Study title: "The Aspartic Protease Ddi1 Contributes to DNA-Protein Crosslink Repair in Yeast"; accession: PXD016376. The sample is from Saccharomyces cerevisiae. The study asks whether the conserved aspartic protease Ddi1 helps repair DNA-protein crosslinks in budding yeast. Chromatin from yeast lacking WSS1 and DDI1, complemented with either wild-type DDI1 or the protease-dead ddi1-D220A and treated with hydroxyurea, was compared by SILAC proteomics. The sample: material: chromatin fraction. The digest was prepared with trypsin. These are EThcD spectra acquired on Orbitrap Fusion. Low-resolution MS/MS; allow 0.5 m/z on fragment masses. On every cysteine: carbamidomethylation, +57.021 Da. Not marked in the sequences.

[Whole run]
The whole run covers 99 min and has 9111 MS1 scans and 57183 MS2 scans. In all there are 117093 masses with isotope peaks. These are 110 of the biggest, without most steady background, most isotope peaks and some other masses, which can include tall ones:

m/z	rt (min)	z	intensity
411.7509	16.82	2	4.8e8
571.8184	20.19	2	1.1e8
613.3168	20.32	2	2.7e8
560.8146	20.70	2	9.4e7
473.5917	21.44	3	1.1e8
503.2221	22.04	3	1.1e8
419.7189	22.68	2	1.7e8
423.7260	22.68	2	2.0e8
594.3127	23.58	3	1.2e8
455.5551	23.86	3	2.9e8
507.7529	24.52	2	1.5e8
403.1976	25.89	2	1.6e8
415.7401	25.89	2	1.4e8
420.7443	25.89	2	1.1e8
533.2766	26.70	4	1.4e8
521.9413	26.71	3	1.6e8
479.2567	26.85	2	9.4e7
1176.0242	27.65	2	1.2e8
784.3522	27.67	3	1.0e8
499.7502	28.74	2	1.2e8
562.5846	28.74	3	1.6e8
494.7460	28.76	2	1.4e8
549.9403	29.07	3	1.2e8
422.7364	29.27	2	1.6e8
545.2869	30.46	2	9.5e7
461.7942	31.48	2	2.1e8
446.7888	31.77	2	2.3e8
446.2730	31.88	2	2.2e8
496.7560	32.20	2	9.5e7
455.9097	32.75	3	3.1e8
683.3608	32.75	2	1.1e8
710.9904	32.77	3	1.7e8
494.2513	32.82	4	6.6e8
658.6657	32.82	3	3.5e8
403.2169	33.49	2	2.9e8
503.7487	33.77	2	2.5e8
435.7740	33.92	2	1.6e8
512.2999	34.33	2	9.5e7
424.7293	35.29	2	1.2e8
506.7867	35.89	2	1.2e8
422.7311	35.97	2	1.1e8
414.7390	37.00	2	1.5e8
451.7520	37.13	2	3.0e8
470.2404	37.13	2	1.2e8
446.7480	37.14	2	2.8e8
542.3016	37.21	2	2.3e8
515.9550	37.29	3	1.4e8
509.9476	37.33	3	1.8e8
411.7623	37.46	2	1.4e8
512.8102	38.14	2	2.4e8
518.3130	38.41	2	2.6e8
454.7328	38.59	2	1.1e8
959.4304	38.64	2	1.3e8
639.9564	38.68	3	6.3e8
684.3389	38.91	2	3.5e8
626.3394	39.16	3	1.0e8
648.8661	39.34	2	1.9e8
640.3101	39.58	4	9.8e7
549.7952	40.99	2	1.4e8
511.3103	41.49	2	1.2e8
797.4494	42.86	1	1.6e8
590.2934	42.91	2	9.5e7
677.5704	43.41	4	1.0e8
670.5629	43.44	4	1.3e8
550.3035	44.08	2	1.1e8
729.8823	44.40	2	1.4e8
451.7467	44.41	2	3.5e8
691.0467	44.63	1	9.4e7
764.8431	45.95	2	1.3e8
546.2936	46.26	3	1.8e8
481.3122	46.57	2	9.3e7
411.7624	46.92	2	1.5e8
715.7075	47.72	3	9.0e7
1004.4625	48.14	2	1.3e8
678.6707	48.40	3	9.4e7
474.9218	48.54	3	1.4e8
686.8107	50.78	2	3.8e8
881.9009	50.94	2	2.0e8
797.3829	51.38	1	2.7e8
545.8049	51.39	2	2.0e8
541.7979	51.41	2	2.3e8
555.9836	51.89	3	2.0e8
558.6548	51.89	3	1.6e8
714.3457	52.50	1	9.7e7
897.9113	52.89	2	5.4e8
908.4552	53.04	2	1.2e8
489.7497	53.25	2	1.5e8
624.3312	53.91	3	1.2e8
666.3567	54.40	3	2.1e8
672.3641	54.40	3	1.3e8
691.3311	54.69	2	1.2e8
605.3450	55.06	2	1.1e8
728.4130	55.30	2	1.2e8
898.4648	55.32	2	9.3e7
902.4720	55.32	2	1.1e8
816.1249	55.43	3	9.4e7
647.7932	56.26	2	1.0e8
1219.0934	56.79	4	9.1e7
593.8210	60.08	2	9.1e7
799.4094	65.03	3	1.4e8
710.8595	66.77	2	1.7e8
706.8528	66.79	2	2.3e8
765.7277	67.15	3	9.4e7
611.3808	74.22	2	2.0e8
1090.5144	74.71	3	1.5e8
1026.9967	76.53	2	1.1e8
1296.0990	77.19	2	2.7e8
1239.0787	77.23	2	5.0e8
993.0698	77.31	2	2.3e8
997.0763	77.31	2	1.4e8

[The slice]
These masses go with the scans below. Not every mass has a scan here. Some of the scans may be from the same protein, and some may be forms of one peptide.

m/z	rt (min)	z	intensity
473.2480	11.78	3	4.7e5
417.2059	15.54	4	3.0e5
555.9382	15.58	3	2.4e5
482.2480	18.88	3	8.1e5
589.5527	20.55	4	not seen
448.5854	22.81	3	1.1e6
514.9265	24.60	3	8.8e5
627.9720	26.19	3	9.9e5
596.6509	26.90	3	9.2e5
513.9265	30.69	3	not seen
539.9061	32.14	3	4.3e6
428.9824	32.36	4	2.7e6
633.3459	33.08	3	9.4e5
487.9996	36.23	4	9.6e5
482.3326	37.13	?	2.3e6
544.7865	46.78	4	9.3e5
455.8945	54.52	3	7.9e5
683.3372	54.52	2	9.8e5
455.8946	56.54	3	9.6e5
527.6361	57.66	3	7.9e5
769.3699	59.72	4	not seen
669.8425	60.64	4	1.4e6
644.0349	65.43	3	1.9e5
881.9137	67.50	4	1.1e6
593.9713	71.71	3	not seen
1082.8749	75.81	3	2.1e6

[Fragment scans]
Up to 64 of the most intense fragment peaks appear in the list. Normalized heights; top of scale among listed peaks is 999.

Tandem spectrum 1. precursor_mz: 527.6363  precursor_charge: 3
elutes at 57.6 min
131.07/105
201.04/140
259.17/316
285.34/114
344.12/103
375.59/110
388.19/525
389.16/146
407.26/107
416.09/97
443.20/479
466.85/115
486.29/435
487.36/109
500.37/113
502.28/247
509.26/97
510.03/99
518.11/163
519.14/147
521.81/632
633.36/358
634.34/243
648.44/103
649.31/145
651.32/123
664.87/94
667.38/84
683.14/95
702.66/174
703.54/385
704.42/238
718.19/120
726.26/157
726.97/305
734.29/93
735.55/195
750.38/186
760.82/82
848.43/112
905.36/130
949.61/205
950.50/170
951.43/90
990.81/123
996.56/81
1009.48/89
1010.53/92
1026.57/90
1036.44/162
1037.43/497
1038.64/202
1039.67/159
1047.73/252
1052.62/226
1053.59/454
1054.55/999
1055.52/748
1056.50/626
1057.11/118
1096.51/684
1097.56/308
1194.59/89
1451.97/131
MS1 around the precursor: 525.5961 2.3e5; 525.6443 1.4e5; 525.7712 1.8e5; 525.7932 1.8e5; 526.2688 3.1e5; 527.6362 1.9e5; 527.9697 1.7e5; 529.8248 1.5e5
Peak assignments:
502.28  y4
649.31  y5
750.38  y6
1047.73  y9
131.07  z1
486.29  z4
633.36  z5
734.29  z6
1194.59  z10
259.17  c2
388.19  c3
648.44  c5
848.43  c7
949.61  c8
1096.51  c9
521.81  p-H2O+++
Top candidate: KIEYPSLTFLIEK [very high, 99%]
Source protein: Nuclear migration protein NUM1 (NUM1, Q00402)

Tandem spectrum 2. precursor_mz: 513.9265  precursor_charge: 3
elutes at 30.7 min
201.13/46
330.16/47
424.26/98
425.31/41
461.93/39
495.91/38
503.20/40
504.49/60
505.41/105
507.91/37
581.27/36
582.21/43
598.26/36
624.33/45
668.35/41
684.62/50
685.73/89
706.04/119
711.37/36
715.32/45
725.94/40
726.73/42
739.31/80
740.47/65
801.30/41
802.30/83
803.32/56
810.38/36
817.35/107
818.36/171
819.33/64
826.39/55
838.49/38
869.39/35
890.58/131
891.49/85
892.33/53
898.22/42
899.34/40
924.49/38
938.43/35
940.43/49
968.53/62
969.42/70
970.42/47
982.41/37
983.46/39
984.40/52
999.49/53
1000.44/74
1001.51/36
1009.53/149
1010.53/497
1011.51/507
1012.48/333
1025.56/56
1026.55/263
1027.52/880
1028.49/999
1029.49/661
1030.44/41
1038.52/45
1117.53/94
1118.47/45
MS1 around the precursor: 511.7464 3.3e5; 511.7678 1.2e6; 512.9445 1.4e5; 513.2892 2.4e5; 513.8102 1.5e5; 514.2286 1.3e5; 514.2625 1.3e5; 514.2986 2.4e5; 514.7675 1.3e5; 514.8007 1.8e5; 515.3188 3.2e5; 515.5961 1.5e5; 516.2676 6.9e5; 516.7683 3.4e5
Peak assignments:
818.36  y7
503.20  z4
715.32  z6
802.30  z7
1117.53  z10
424.26  c4
624.33  c6
739.31  c7
826.39  c8
1038.52  c10
706.04  c13++
Top candidate: ATPHISDSIVNEEK [high, 90%]
Source protein: Ribosomal lysine N-methyltransferase 3 (RKM3, P38222)

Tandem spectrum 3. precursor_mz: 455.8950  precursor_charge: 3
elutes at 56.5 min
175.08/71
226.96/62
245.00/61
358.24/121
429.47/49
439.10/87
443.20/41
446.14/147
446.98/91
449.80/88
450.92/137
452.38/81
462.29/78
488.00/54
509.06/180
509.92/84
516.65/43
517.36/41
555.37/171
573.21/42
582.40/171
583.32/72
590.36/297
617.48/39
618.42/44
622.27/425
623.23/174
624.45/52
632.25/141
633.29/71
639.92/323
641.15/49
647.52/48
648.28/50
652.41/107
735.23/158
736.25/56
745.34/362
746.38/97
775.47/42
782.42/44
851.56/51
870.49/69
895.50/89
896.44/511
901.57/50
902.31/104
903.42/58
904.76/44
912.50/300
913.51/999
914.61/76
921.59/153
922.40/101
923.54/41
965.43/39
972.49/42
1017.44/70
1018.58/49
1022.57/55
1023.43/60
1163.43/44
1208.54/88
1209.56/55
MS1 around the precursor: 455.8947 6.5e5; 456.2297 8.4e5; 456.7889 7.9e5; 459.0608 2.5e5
Peak assignments:
175.08  y1
462.29  y3
648.28  y4
590.36  y8++
446.14  z3
632.25  z4
745.34  z5
509.06  z7++
582.40  z8++
639.92  z9++
622.27  c5
735.23  c6
921.59  c7
1208.54  c9
449.80  p-H2O+++
Top candidate: ADFDRLWTWR [very high, 99%]
Source protein: D-2-hydroxyglutarate--pyruvate transhydrogenase DLD3 (DLD3, P39976)

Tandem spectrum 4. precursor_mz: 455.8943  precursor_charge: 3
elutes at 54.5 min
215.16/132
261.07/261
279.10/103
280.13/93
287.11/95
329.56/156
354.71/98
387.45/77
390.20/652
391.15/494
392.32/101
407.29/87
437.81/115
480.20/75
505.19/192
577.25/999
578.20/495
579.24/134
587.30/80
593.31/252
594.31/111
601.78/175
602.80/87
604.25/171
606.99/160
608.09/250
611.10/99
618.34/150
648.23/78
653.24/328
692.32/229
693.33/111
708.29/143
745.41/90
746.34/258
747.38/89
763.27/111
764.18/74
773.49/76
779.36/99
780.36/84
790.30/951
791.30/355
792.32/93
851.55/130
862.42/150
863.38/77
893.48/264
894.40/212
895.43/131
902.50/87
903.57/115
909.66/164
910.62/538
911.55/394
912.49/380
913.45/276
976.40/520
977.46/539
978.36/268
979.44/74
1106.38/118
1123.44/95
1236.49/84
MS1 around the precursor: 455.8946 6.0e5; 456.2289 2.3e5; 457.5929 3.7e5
Peak assignments:
407.29  y3
593.31  y4
708.29  y5
354.71  y5++
779.36  y6
577.25  z4
692.32  z5
763.27  z6
862.42  z7
977.46  z8
587.30  b5
480.20  b8++
261.07  c2
390.20  c3
505.19  c4
604.25  c5
790.30  c7
976.40  c8
1123.44  c9
1236.49  c10
1106.38  z9 or b9
Top candidate: DKEDVADWFIK [very high, 99%]
Source protein: Trans-aconitate 3-methyltransferase (TMT1, P32643)

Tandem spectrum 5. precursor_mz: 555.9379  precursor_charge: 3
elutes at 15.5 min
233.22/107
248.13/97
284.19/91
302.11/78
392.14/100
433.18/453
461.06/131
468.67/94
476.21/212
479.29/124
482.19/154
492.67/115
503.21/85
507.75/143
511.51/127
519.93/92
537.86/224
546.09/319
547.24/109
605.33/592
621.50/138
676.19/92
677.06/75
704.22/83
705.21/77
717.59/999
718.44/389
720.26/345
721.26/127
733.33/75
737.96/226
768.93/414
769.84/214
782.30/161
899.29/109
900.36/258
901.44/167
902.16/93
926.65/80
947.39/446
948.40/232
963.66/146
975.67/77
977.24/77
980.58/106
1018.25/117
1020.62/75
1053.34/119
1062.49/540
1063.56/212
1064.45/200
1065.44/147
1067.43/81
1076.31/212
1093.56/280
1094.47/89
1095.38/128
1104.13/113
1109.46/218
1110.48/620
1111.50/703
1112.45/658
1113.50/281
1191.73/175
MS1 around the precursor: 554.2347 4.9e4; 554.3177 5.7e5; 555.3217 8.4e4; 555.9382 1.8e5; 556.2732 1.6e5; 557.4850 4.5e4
Peak assignments:
248.13  y2
476.21  z4
605.33  z5
720.26  z6
482.19  z8++
717.59  z13++
782.30  z14++
392.14  c4
704.22  c7
947.39  c9
1062.49  c10
768.93  c14++
Top candidate: SESASKPKDDELMTK [high, 85%] or other [very low, 15%]
Source protein: Nuclear migration protein NUM1 (NUM1, Q00402)

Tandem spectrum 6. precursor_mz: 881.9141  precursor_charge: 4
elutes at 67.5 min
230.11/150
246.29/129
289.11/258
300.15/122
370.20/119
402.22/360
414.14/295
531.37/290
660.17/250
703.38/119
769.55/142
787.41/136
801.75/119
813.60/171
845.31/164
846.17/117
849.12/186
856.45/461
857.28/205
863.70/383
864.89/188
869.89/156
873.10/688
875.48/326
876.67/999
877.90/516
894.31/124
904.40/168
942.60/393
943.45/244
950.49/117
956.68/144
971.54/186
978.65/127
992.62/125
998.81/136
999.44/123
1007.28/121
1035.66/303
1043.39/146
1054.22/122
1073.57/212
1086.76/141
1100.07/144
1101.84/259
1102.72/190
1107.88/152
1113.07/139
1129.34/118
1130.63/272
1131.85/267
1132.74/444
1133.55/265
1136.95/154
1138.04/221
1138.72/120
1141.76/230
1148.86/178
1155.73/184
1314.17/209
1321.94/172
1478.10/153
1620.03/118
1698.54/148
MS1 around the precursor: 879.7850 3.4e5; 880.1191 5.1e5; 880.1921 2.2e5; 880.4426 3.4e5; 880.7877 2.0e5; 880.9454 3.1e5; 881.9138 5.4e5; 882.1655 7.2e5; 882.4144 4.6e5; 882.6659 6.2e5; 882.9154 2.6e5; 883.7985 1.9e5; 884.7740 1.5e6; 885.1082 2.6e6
Peak assignments:
246.29  y2
950.49  y17++
1007.28  y18++
1138.04  y20++
230.11  z2
1043.39  z10
856.45  b21+++
289.11  c2
402.22  c3
531.37  c4
660.17  c5
904.40  c7
1035.66  c17++
1100.07  c18++
1698.54  c29++
1132.74  c29+++
942.60  z9 or z17++
Top candidate: DRLEEDESFEDFLTPQTEFHTDAIADLNVK [very high, 99%]
Source protein: Glutamate--tRNA ligase, cytoplasmic (GUS1, P46655)

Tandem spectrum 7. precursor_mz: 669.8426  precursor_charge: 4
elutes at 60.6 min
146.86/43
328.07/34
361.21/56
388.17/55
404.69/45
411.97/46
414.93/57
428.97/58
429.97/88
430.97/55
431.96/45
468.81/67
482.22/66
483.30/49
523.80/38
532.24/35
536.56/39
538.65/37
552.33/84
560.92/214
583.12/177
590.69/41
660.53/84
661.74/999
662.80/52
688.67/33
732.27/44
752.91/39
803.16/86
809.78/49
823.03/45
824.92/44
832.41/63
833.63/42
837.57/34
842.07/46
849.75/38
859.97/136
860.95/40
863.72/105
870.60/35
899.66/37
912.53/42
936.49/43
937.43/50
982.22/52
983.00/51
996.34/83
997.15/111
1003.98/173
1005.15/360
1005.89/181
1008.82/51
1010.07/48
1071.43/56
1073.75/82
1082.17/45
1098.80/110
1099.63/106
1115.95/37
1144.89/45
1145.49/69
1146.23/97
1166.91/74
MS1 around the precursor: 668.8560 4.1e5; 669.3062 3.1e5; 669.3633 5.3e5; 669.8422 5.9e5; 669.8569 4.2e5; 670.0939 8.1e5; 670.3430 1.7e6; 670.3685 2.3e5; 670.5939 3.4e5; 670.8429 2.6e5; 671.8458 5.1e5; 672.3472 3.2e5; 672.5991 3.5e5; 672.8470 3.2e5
Peak assignments:
361.21  y3
803.16  y14++
482.22  z4
936.49  z8
1073.75  z19++
996.34  b19++
388.17  c4
532.24  c6
1098.80  c21++
Top candidate: ANANSGEAIMIPITLDIEHMGHTIK [high, 90%]
Source protein: Chromatin structure-remodeling complex subunit SFH1 (SFH1, Q06168)

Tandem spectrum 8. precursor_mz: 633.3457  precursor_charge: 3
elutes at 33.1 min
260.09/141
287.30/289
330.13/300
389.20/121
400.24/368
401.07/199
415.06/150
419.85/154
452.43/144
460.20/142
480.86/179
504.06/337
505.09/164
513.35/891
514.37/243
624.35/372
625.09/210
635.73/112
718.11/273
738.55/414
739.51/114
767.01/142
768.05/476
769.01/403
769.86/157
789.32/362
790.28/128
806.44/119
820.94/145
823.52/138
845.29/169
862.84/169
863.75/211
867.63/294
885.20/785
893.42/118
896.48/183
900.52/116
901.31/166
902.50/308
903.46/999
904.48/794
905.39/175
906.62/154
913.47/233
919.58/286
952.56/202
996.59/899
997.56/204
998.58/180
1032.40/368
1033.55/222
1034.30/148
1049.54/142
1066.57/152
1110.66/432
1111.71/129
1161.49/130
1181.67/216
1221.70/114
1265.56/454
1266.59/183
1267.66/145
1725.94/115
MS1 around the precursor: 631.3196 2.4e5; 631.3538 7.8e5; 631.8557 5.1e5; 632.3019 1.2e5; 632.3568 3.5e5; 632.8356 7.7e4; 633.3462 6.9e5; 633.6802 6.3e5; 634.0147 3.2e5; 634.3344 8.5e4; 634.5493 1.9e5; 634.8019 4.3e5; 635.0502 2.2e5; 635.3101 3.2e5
Peak assignments:
460.20  y8++
260.09  z2
389.20  z3
504.06  z4
789.32  z7
903.46  z8
452.43  z8++
1032.40  z9
1161.49  z10
1725.94  z15
863.75  z15++
624.35  b5
287.30  c2
400.24  c3
513.35  c4
738.55  c6
867.63  c7
996.59  c8
1110.66  c9
1181.67  c10
820.94  c14++
885.20  c15++
Top candidate: RLILKPEENALTDEEK [very high, 99%]
Source protein: Probable alpha-1,6-mannosyltransferase MNN11 (MNN11, P46985)

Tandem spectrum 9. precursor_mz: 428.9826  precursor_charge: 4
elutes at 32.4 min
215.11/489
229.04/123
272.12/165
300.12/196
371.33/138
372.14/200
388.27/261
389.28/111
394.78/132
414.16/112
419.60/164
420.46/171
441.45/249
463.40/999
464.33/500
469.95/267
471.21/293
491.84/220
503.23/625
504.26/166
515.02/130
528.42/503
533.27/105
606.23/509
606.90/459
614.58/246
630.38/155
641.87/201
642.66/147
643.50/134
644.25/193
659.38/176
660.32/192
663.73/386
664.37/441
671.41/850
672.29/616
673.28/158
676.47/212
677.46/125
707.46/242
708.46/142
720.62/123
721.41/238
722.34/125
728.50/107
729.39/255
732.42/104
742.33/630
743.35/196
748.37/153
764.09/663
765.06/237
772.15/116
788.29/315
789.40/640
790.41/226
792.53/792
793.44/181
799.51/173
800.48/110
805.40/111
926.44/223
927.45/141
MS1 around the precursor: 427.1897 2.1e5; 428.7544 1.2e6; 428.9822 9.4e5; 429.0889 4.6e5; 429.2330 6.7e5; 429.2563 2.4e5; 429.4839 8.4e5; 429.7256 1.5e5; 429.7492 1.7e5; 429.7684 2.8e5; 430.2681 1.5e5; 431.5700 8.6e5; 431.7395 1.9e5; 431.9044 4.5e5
Peak assignments:
748.37  y7
805.40  y8
728.50  y13++
772.15  y14++
372.14  z4
732.42  z7
789.40  z8
926.44  z9
528.42  z10++
663.73  z12++
720.62  z13++
799.51  z15++
503.23  c5
659.38  c6
788.29  c7
463.40  c8++
491.84  c9++
707.46  c13++
792.53  c15++
300.12  y3-NH3
388.27  c4 or y4
606.23  z11++ or b11++
764.09  c14++ or z14++
Top candidate: VASIDREHGFVNAIGK [very high, 99%]
Source protein: rRNA biogenesis protein RRP5 (RRP5, Q05022)

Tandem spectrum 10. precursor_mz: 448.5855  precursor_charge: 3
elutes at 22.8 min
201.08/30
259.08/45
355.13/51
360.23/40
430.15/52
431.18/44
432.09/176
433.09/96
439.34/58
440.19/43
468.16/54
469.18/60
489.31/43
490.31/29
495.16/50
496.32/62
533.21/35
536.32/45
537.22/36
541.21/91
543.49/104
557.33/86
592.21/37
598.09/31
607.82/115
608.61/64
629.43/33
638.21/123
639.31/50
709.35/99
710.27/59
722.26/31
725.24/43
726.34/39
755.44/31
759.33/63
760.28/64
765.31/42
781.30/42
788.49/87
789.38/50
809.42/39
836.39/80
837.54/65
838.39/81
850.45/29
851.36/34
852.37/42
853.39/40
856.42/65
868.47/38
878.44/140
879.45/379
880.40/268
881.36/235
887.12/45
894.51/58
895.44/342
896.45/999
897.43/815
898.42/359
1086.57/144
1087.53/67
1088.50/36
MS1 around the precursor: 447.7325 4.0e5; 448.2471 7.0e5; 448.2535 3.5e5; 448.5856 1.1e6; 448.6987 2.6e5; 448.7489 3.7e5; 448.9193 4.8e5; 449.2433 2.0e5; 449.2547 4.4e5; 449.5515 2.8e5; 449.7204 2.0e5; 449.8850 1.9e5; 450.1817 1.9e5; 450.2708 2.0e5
Peak assignments:
360.23  z3
489.31  z4
788.49  z7
543.49  z10++
557.33  c5
755.44  c7
1086.57  c10
607.82  z11++ or c11++
Top candidate: IETPVTPTETKK [high, 90%]
Source protein: Coronin-like protein (CRN1, Q06440)

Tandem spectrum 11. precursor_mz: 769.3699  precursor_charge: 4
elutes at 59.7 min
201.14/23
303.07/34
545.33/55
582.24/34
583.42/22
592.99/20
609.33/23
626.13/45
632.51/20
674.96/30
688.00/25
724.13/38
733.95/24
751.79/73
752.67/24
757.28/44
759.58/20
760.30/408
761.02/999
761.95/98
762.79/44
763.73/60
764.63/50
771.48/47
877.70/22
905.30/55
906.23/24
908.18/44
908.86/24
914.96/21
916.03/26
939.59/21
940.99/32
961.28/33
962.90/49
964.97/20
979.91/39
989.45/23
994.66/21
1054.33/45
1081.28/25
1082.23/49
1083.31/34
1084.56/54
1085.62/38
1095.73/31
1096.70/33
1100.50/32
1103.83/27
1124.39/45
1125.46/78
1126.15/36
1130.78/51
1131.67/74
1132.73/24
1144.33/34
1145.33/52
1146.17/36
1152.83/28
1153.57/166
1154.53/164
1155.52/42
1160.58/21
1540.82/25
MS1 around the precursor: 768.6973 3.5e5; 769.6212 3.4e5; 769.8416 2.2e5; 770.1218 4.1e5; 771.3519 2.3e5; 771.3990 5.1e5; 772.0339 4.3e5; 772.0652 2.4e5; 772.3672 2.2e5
Peak assignments:
582.24  z5
545.33  c4
1153.57  y10-NH3
Top candidate: REELDPEVYLEPASYLQLSDEHANEK [high, 95%]
Source protein: NADPH-dependent diflavin oxidoreductase 1 (TAH18, Q12181)

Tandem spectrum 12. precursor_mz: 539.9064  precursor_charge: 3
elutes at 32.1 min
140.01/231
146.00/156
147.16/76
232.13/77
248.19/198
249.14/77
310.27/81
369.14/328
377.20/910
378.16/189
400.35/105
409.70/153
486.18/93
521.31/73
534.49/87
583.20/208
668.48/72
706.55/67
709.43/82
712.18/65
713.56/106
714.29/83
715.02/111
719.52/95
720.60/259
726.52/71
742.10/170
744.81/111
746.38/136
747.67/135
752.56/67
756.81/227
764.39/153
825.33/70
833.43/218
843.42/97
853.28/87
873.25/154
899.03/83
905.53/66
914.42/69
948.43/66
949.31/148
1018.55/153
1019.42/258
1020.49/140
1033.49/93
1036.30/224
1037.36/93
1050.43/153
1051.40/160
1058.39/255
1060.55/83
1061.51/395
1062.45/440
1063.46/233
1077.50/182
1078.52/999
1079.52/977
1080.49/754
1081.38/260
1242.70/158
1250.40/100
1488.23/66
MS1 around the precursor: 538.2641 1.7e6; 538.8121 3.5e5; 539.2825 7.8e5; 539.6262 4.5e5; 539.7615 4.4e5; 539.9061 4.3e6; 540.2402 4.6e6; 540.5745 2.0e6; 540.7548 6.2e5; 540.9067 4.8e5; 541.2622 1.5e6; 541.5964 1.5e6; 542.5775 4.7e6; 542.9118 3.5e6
Peak assignments:
248.19  y2
369.14  z3
583.20  z5
746.38  z6
833.43  z7
948.43  z8
1242.70  z10
1019.42  b8
377.20  c3
873.25  c7
1036.30  c8
1250.40  c10
744.81  c12++
1078.52  y9-NH3
534.49  p-NH3+++
Top candidate: ACQYMDSYTIHTK [very high, 99%]
Source protein: rRNA biogenesis protein RRP5 (RRP5, Q05022)

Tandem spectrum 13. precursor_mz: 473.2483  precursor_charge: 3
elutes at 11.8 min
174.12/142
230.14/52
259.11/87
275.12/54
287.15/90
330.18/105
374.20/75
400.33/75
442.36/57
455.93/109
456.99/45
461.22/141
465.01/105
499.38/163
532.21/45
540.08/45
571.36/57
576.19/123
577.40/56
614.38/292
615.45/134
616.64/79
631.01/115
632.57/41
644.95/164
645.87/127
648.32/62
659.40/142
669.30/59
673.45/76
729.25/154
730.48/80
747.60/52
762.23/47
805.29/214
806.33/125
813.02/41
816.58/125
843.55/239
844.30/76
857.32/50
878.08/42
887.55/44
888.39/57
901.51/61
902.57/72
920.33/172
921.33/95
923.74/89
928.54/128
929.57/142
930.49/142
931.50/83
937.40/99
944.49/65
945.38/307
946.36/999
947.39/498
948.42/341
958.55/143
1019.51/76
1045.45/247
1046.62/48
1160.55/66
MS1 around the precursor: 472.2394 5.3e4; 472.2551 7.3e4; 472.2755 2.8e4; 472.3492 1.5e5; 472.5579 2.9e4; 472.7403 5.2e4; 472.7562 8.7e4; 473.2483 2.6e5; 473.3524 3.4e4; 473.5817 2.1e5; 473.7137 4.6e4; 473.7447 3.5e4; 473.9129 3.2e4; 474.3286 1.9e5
Peak assignments:
275.12  y2
259.11  z2
374.20  z3
461.22  z4
576.19  z5
805.29  z7
920.33  z8
174.12  c1
287.15  c2
400.33  c3
499.38  c4
614.38  c5
843.55  c7
958.55  c8
1045.45  c9
1160.55  c10
644.95  c11++
Top candidate: RLIVDDNDSDKK [very high, 99%]
Source protein: Diphthine--ammonia ligase (DPH6, Q12429)

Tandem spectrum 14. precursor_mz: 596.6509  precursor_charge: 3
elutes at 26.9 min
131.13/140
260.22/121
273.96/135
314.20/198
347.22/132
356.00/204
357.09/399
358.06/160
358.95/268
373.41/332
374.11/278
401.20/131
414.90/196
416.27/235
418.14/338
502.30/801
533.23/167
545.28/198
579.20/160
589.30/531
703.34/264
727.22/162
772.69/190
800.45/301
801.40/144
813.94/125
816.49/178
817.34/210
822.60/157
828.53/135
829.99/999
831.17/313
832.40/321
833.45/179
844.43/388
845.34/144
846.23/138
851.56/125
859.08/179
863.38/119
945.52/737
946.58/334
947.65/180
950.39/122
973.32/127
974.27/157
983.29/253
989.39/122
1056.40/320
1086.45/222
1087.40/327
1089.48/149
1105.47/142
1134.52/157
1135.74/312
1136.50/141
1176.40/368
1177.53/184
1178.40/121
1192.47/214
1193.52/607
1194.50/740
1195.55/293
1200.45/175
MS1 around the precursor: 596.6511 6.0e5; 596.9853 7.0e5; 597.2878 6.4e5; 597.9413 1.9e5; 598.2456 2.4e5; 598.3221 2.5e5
Peak assignments:
260.22  y2
347.22  y3
989.39  y9
131.13  z1
418.14  z4
533.23  z5
844.43  z8
973.32  z9
1086.45  z10
1200.45  z11
822.60  z15++
502.30  c4
589.30  c5
703.34  c6
816.49  c7
945.52  c8
579.20  c10++
829.99  c15++
373.41  c3 or y7++
Top candidate: KKVESNIEDPVDSSIK [very high, 99%]
Source protein: rRNA biogenesis protein RRP5 (RRP5, Q05022)

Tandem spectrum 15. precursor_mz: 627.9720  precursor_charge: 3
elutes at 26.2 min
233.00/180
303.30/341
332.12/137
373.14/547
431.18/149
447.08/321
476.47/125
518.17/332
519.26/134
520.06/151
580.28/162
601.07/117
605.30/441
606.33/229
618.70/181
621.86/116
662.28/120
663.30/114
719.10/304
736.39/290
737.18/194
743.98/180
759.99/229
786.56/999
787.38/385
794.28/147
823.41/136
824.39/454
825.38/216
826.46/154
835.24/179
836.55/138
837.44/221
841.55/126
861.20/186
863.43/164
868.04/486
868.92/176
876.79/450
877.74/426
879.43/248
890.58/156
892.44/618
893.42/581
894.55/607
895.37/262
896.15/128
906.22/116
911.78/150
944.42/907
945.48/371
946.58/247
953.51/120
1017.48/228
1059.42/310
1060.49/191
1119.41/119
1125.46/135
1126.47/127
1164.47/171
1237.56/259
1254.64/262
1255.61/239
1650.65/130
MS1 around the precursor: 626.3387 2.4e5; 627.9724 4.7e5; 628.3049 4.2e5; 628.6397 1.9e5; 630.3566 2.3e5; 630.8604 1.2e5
Peak assignments:
447.08  y4
743.98  y15++
794.28  y16++
431.18  z4
518.17  z5
605.30  z6
662.28  z7
719.10  z8
944.42  z10
1059.42  z11
786.56  z16++
868.04  z17++
824.39  c7
1164.47  c10
876.79  c17++
303.30  z3 or z6++
Top candidate: MYTSIPNDKPGGSSQATK [very high, 99%]
Source protein: Chromatin modification-related protein EAF3 (EAF3, Q12432)

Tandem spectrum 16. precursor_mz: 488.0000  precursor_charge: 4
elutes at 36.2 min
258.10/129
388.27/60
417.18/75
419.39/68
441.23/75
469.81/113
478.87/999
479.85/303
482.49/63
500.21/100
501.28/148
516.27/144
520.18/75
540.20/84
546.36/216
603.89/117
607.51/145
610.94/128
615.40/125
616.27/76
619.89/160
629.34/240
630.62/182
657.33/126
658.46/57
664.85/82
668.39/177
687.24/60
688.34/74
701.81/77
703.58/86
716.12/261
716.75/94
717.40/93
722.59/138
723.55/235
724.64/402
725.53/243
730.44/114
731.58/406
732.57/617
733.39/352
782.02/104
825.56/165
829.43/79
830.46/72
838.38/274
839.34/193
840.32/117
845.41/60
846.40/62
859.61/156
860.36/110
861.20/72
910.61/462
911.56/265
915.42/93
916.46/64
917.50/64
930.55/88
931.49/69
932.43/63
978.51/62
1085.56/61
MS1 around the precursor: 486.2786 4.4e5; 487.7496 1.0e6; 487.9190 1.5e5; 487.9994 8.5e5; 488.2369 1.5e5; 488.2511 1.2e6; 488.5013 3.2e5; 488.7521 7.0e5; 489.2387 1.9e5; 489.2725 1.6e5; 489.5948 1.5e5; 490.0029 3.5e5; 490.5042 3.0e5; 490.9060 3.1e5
Peak assignments:
1085.56  y10
388.27  z4
501.28  z5
615.40  z6
730.44  z7
859.61  z8
603.89  z11++
716.12  z13++
520.18  c4
657.33  c5
978.51  c8
546.36  c9++
610.94  c10++
668.39  c11++
782.02  c13++
825.56  c14++
500.21  y5-NH3
910.61  c16++ or z16++
Top candidate: IEPYHSHPLEDNLSLGK [very high, 99%]
Source protein: ARS-binding factor 1 (ABF1, P14164)

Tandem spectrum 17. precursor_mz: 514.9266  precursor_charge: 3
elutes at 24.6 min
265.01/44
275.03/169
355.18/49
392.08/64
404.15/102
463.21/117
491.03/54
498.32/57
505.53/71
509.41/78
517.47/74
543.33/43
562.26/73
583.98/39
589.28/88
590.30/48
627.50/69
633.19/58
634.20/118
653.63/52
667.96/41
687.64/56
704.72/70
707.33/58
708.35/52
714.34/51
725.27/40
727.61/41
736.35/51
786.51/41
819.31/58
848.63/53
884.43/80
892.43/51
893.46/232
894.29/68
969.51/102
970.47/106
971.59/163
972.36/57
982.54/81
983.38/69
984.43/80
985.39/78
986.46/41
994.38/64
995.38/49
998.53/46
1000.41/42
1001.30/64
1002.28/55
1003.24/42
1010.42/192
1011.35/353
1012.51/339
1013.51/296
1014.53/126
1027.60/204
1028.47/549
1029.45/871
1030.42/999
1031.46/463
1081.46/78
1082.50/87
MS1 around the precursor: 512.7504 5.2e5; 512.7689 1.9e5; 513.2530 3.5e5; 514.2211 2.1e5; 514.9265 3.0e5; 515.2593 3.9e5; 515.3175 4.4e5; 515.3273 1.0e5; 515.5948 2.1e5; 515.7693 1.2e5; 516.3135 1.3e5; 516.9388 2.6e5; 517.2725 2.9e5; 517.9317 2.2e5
Peak assignments:
463.21  z5
736.35  z8
982.54  z10
275.03  c2
404.15  c3
562.26  c5
1081.46  c10
Top candidate: KEEASFVVSSASSSK [high, 90%]
Source protein: Protein TMA23 (TMA23, Q03525)

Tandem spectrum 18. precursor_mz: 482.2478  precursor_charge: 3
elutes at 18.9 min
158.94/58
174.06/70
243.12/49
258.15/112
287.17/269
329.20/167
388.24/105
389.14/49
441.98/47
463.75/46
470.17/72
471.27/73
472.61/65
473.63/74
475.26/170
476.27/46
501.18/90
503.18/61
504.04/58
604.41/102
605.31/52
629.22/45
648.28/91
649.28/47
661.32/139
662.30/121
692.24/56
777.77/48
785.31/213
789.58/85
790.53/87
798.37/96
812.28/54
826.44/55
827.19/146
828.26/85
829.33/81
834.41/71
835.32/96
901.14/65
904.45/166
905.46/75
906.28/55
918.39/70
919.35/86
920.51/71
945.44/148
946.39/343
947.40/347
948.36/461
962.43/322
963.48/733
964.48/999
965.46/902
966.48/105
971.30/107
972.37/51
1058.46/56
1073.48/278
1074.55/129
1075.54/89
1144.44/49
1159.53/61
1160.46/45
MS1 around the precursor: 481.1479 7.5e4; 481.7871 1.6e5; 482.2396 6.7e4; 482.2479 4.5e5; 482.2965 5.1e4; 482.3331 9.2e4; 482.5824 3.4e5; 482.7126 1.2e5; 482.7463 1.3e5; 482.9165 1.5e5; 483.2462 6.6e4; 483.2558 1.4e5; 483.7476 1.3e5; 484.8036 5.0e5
Peak assignments:
258.15  z2
501.18  z4
648.28  z5
785.31  z6
971.30  z8
1058.46  z9
1159.53  z10
174.06  c1
287.17  c2
388.24  c3
475.26  c4
604.41  c5
661.32  c6
798.37  c7
945.44  c8
1073.48  c9
Top candidate: RITSEGHFQDVR [very high, 99%]
Source protein: NADPH-dependent diflavin oxidoreductase 1 (TAH18, Q12181)

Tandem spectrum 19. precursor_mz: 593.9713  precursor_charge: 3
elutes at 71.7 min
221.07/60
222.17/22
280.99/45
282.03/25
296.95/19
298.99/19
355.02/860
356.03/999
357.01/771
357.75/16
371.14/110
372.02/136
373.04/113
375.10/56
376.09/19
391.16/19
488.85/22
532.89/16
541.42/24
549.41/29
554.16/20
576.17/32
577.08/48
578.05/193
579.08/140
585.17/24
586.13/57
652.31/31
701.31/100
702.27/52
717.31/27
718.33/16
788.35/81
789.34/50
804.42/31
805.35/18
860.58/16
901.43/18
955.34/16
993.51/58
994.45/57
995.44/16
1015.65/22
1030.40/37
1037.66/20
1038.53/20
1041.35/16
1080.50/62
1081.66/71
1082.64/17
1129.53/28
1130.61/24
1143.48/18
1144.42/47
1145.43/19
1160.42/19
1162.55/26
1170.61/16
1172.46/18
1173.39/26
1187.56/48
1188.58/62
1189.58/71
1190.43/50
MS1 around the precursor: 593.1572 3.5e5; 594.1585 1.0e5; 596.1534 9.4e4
Peak assignments: no ion series assigned
Top candidate: no confident match

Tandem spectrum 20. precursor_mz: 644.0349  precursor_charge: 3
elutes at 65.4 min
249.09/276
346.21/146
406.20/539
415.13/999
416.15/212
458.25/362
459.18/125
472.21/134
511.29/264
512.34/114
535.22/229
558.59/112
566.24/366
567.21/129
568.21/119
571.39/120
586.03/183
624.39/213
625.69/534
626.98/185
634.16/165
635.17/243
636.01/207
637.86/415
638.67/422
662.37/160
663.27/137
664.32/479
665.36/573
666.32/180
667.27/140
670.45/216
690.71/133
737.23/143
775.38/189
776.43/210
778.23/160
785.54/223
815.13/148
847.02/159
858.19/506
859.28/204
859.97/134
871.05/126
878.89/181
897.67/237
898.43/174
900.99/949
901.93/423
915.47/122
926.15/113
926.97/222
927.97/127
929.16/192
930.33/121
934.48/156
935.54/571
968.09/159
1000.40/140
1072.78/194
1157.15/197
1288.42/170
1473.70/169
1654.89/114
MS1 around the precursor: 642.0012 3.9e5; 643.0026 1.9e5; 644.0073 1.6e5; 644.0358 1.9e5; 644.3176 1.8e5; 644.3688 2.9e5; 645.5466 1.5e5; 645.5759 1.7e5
Peak assignments:
1654.89  y15
458.25  z4
670.45  z6
406.20  c3
535.22  c4
664.32  c5
778.23  c6
1473.70  c13
900.99  c16++
785.54  z7 or b14++
637.86  p-H2O+++
Top candidate: KFIEENAALLDLVLVDK [high, 95%]
Source protein: Nuclear migration protein NUM1 (NUM1, Q00402)

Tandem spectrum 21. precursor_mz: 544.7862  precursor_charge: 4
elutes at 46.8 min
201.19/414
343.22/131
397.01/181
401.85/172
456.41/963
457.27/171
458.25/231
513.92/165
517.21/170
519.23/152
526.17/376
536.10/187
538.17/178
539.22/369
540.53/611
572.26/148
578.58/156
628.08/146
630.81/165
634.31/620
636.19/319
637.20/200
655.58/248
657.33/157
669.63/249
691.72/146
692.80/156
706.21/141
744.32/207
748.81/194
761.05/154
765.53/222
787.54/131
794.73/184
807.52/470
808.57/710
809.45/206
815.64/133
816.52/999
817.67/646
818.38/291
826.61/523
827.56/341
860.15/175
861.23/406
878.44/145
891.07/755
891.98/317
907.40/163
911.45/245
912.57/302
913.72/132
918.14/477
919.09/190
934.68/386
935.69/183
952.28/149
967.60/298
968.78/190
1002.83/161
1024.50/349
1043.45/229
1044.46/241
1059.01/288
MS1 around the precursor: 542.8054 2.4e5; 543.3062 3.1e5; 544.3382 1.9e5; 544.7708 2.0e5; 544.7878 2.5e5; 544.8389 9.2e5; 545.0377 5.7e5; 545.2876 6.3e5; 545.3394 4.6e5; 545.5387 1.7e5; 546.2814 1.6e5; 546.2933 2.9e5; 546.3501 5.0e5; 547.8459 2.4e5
Peak assignments:
578.58  y10++
343.22  z3
458.25  z4
911.45  z8
513.92  z9++
826.61  z14++
891.07  z15++
934.68  z16++
397.01  c3
526.17  c4
918.14  c15++
967.60  c16++
657.33  y6-NH3
1024.50  c17++ or y17++
540.53  p-H2O++++
Top candidate: EYSELRDQIDRPSLDVLK [very high, 99%]
Source protein: Nuclear migration protein NUM1 (NUM1, Q00402)

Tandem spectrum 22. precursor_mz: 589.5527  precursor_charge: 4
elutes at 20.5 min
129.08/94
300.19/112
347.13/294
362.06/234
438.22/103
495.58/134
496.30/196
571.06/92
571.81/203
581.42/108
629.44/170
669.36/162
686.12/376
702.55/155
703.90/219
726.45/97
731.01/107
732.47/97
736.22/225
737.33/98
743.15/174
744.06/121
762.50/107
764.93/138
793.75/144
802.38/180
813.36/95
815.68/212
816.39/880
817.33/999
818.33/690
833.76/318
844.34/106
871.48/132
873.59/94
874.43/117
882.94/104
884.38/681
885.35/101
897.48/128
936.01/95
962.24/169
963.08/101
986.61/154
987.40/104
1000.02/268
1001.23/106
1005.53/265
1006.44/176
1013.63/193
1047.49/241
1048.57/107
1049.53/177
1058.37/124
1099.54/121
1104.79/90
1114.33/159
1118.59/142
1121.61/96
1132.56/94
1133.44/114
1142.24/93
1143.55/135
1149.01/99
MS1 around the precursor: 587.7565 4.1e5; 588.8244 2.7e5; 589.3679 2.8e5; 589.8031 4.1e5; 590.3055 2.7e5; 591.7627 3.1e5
Peak assignments:
1013.63  y18++
1114.33  y21++
669.36  z6
871.48  z8
986.61  z9
764.93  z14++
833.76  z15++
962.24  z17++
1005.53  z18++
347.13  c4
1099.54  c11
686.12  c13++
844.34  c16++
1000.02  c19++
Top candidate: KGGSSQEHATVDRDTTTPIQVK [very high, 99%]
Source protein: Glutamine sensor PIB2 (PIB2, P53191)

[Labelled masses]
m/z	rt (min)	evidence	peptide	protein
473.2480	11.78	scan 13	RLIVDDNDSDKK	DPH6
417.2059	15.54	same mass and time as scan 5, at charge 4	SESASKPKDDELMTK	NUM1
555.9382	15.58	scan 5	SESASKPKDDELMTK	NUM1
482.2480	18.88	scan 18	RITSEGHFQDVR	TAH18
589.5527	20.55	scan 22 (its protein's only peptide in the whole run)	KGGSSQEHATVDRDTTTPIQVK	PIB2 (rests on one peptide)
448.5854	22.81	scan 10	IETPVTPTETKK	CRN1
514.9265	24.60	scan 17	KEEASFVVSSASSSK	TMA23
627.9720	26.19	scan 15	MYTSIPNDKPGGSSQATK	EAF3
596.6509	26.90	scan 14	KKVESNIEDPVDSSIK	RRP5
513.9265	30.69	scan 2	ATPHISDSIVNEEK	RKM3
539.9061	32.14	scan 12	ACQYMDSYTIHTK	RRP5
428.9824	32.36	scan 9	VASIDREHGFVNAIGK	RRP5
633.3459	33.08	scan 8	RLILKPEENALTDEEK	MNN11
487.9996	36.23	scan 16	IEPYHSHPLEDNLSLGK	ABF1
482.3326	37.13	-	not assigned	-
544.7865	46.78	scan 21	EYSELRDQIDRPSLDVLK	NUM1
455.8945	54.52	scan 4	DKEDVADWFIK	TMT1
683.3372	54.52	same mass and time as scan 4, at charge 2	DKEDVADWFIK	TMT1
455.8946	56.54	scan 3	ADFDRLWTWR	DLD3
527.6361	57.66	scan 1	KIEYPSLTFLIEK	NUM1
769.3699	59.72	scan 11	REELDPEVYLEPASYLQLSDEHANEK	TAH18
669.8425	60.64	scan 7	ANANSGEAIMIPITLDIEHMGHTIK	SFH1
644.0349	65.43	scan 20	KFIEENAALLDLVLVDK	NUM1
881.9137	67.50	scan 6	DRLEEDESFEDFLTPQTEFHTDAIADLNVK	GUS1
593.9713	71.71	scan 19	not assigned	-
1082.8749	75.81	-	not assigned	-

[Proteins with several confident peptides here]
- Scans 1, 5, 20 and 21: 4 peptides of Nuclear migration protein NUM1 (NUM1, Q00402). These scans cover residues 365-379, 1532-1548, 1756-1768 and 2037-2054 of its 2748 residues.
- Scans 9, 12 and 14: 3 peptides of rRNA biogenesis protein RRP5 (RRP5, Q05022). These scans cover residues 872-887, 1060-1075 and 1540-1552 of its 1729 residues.
- Scans 11 and 18: 2 peptides of NADPH-dependent diflavin oxidoreductase 1 (TAH18, Q12181). These scans cover residues 187-212 and 236-247 of its 623 residues.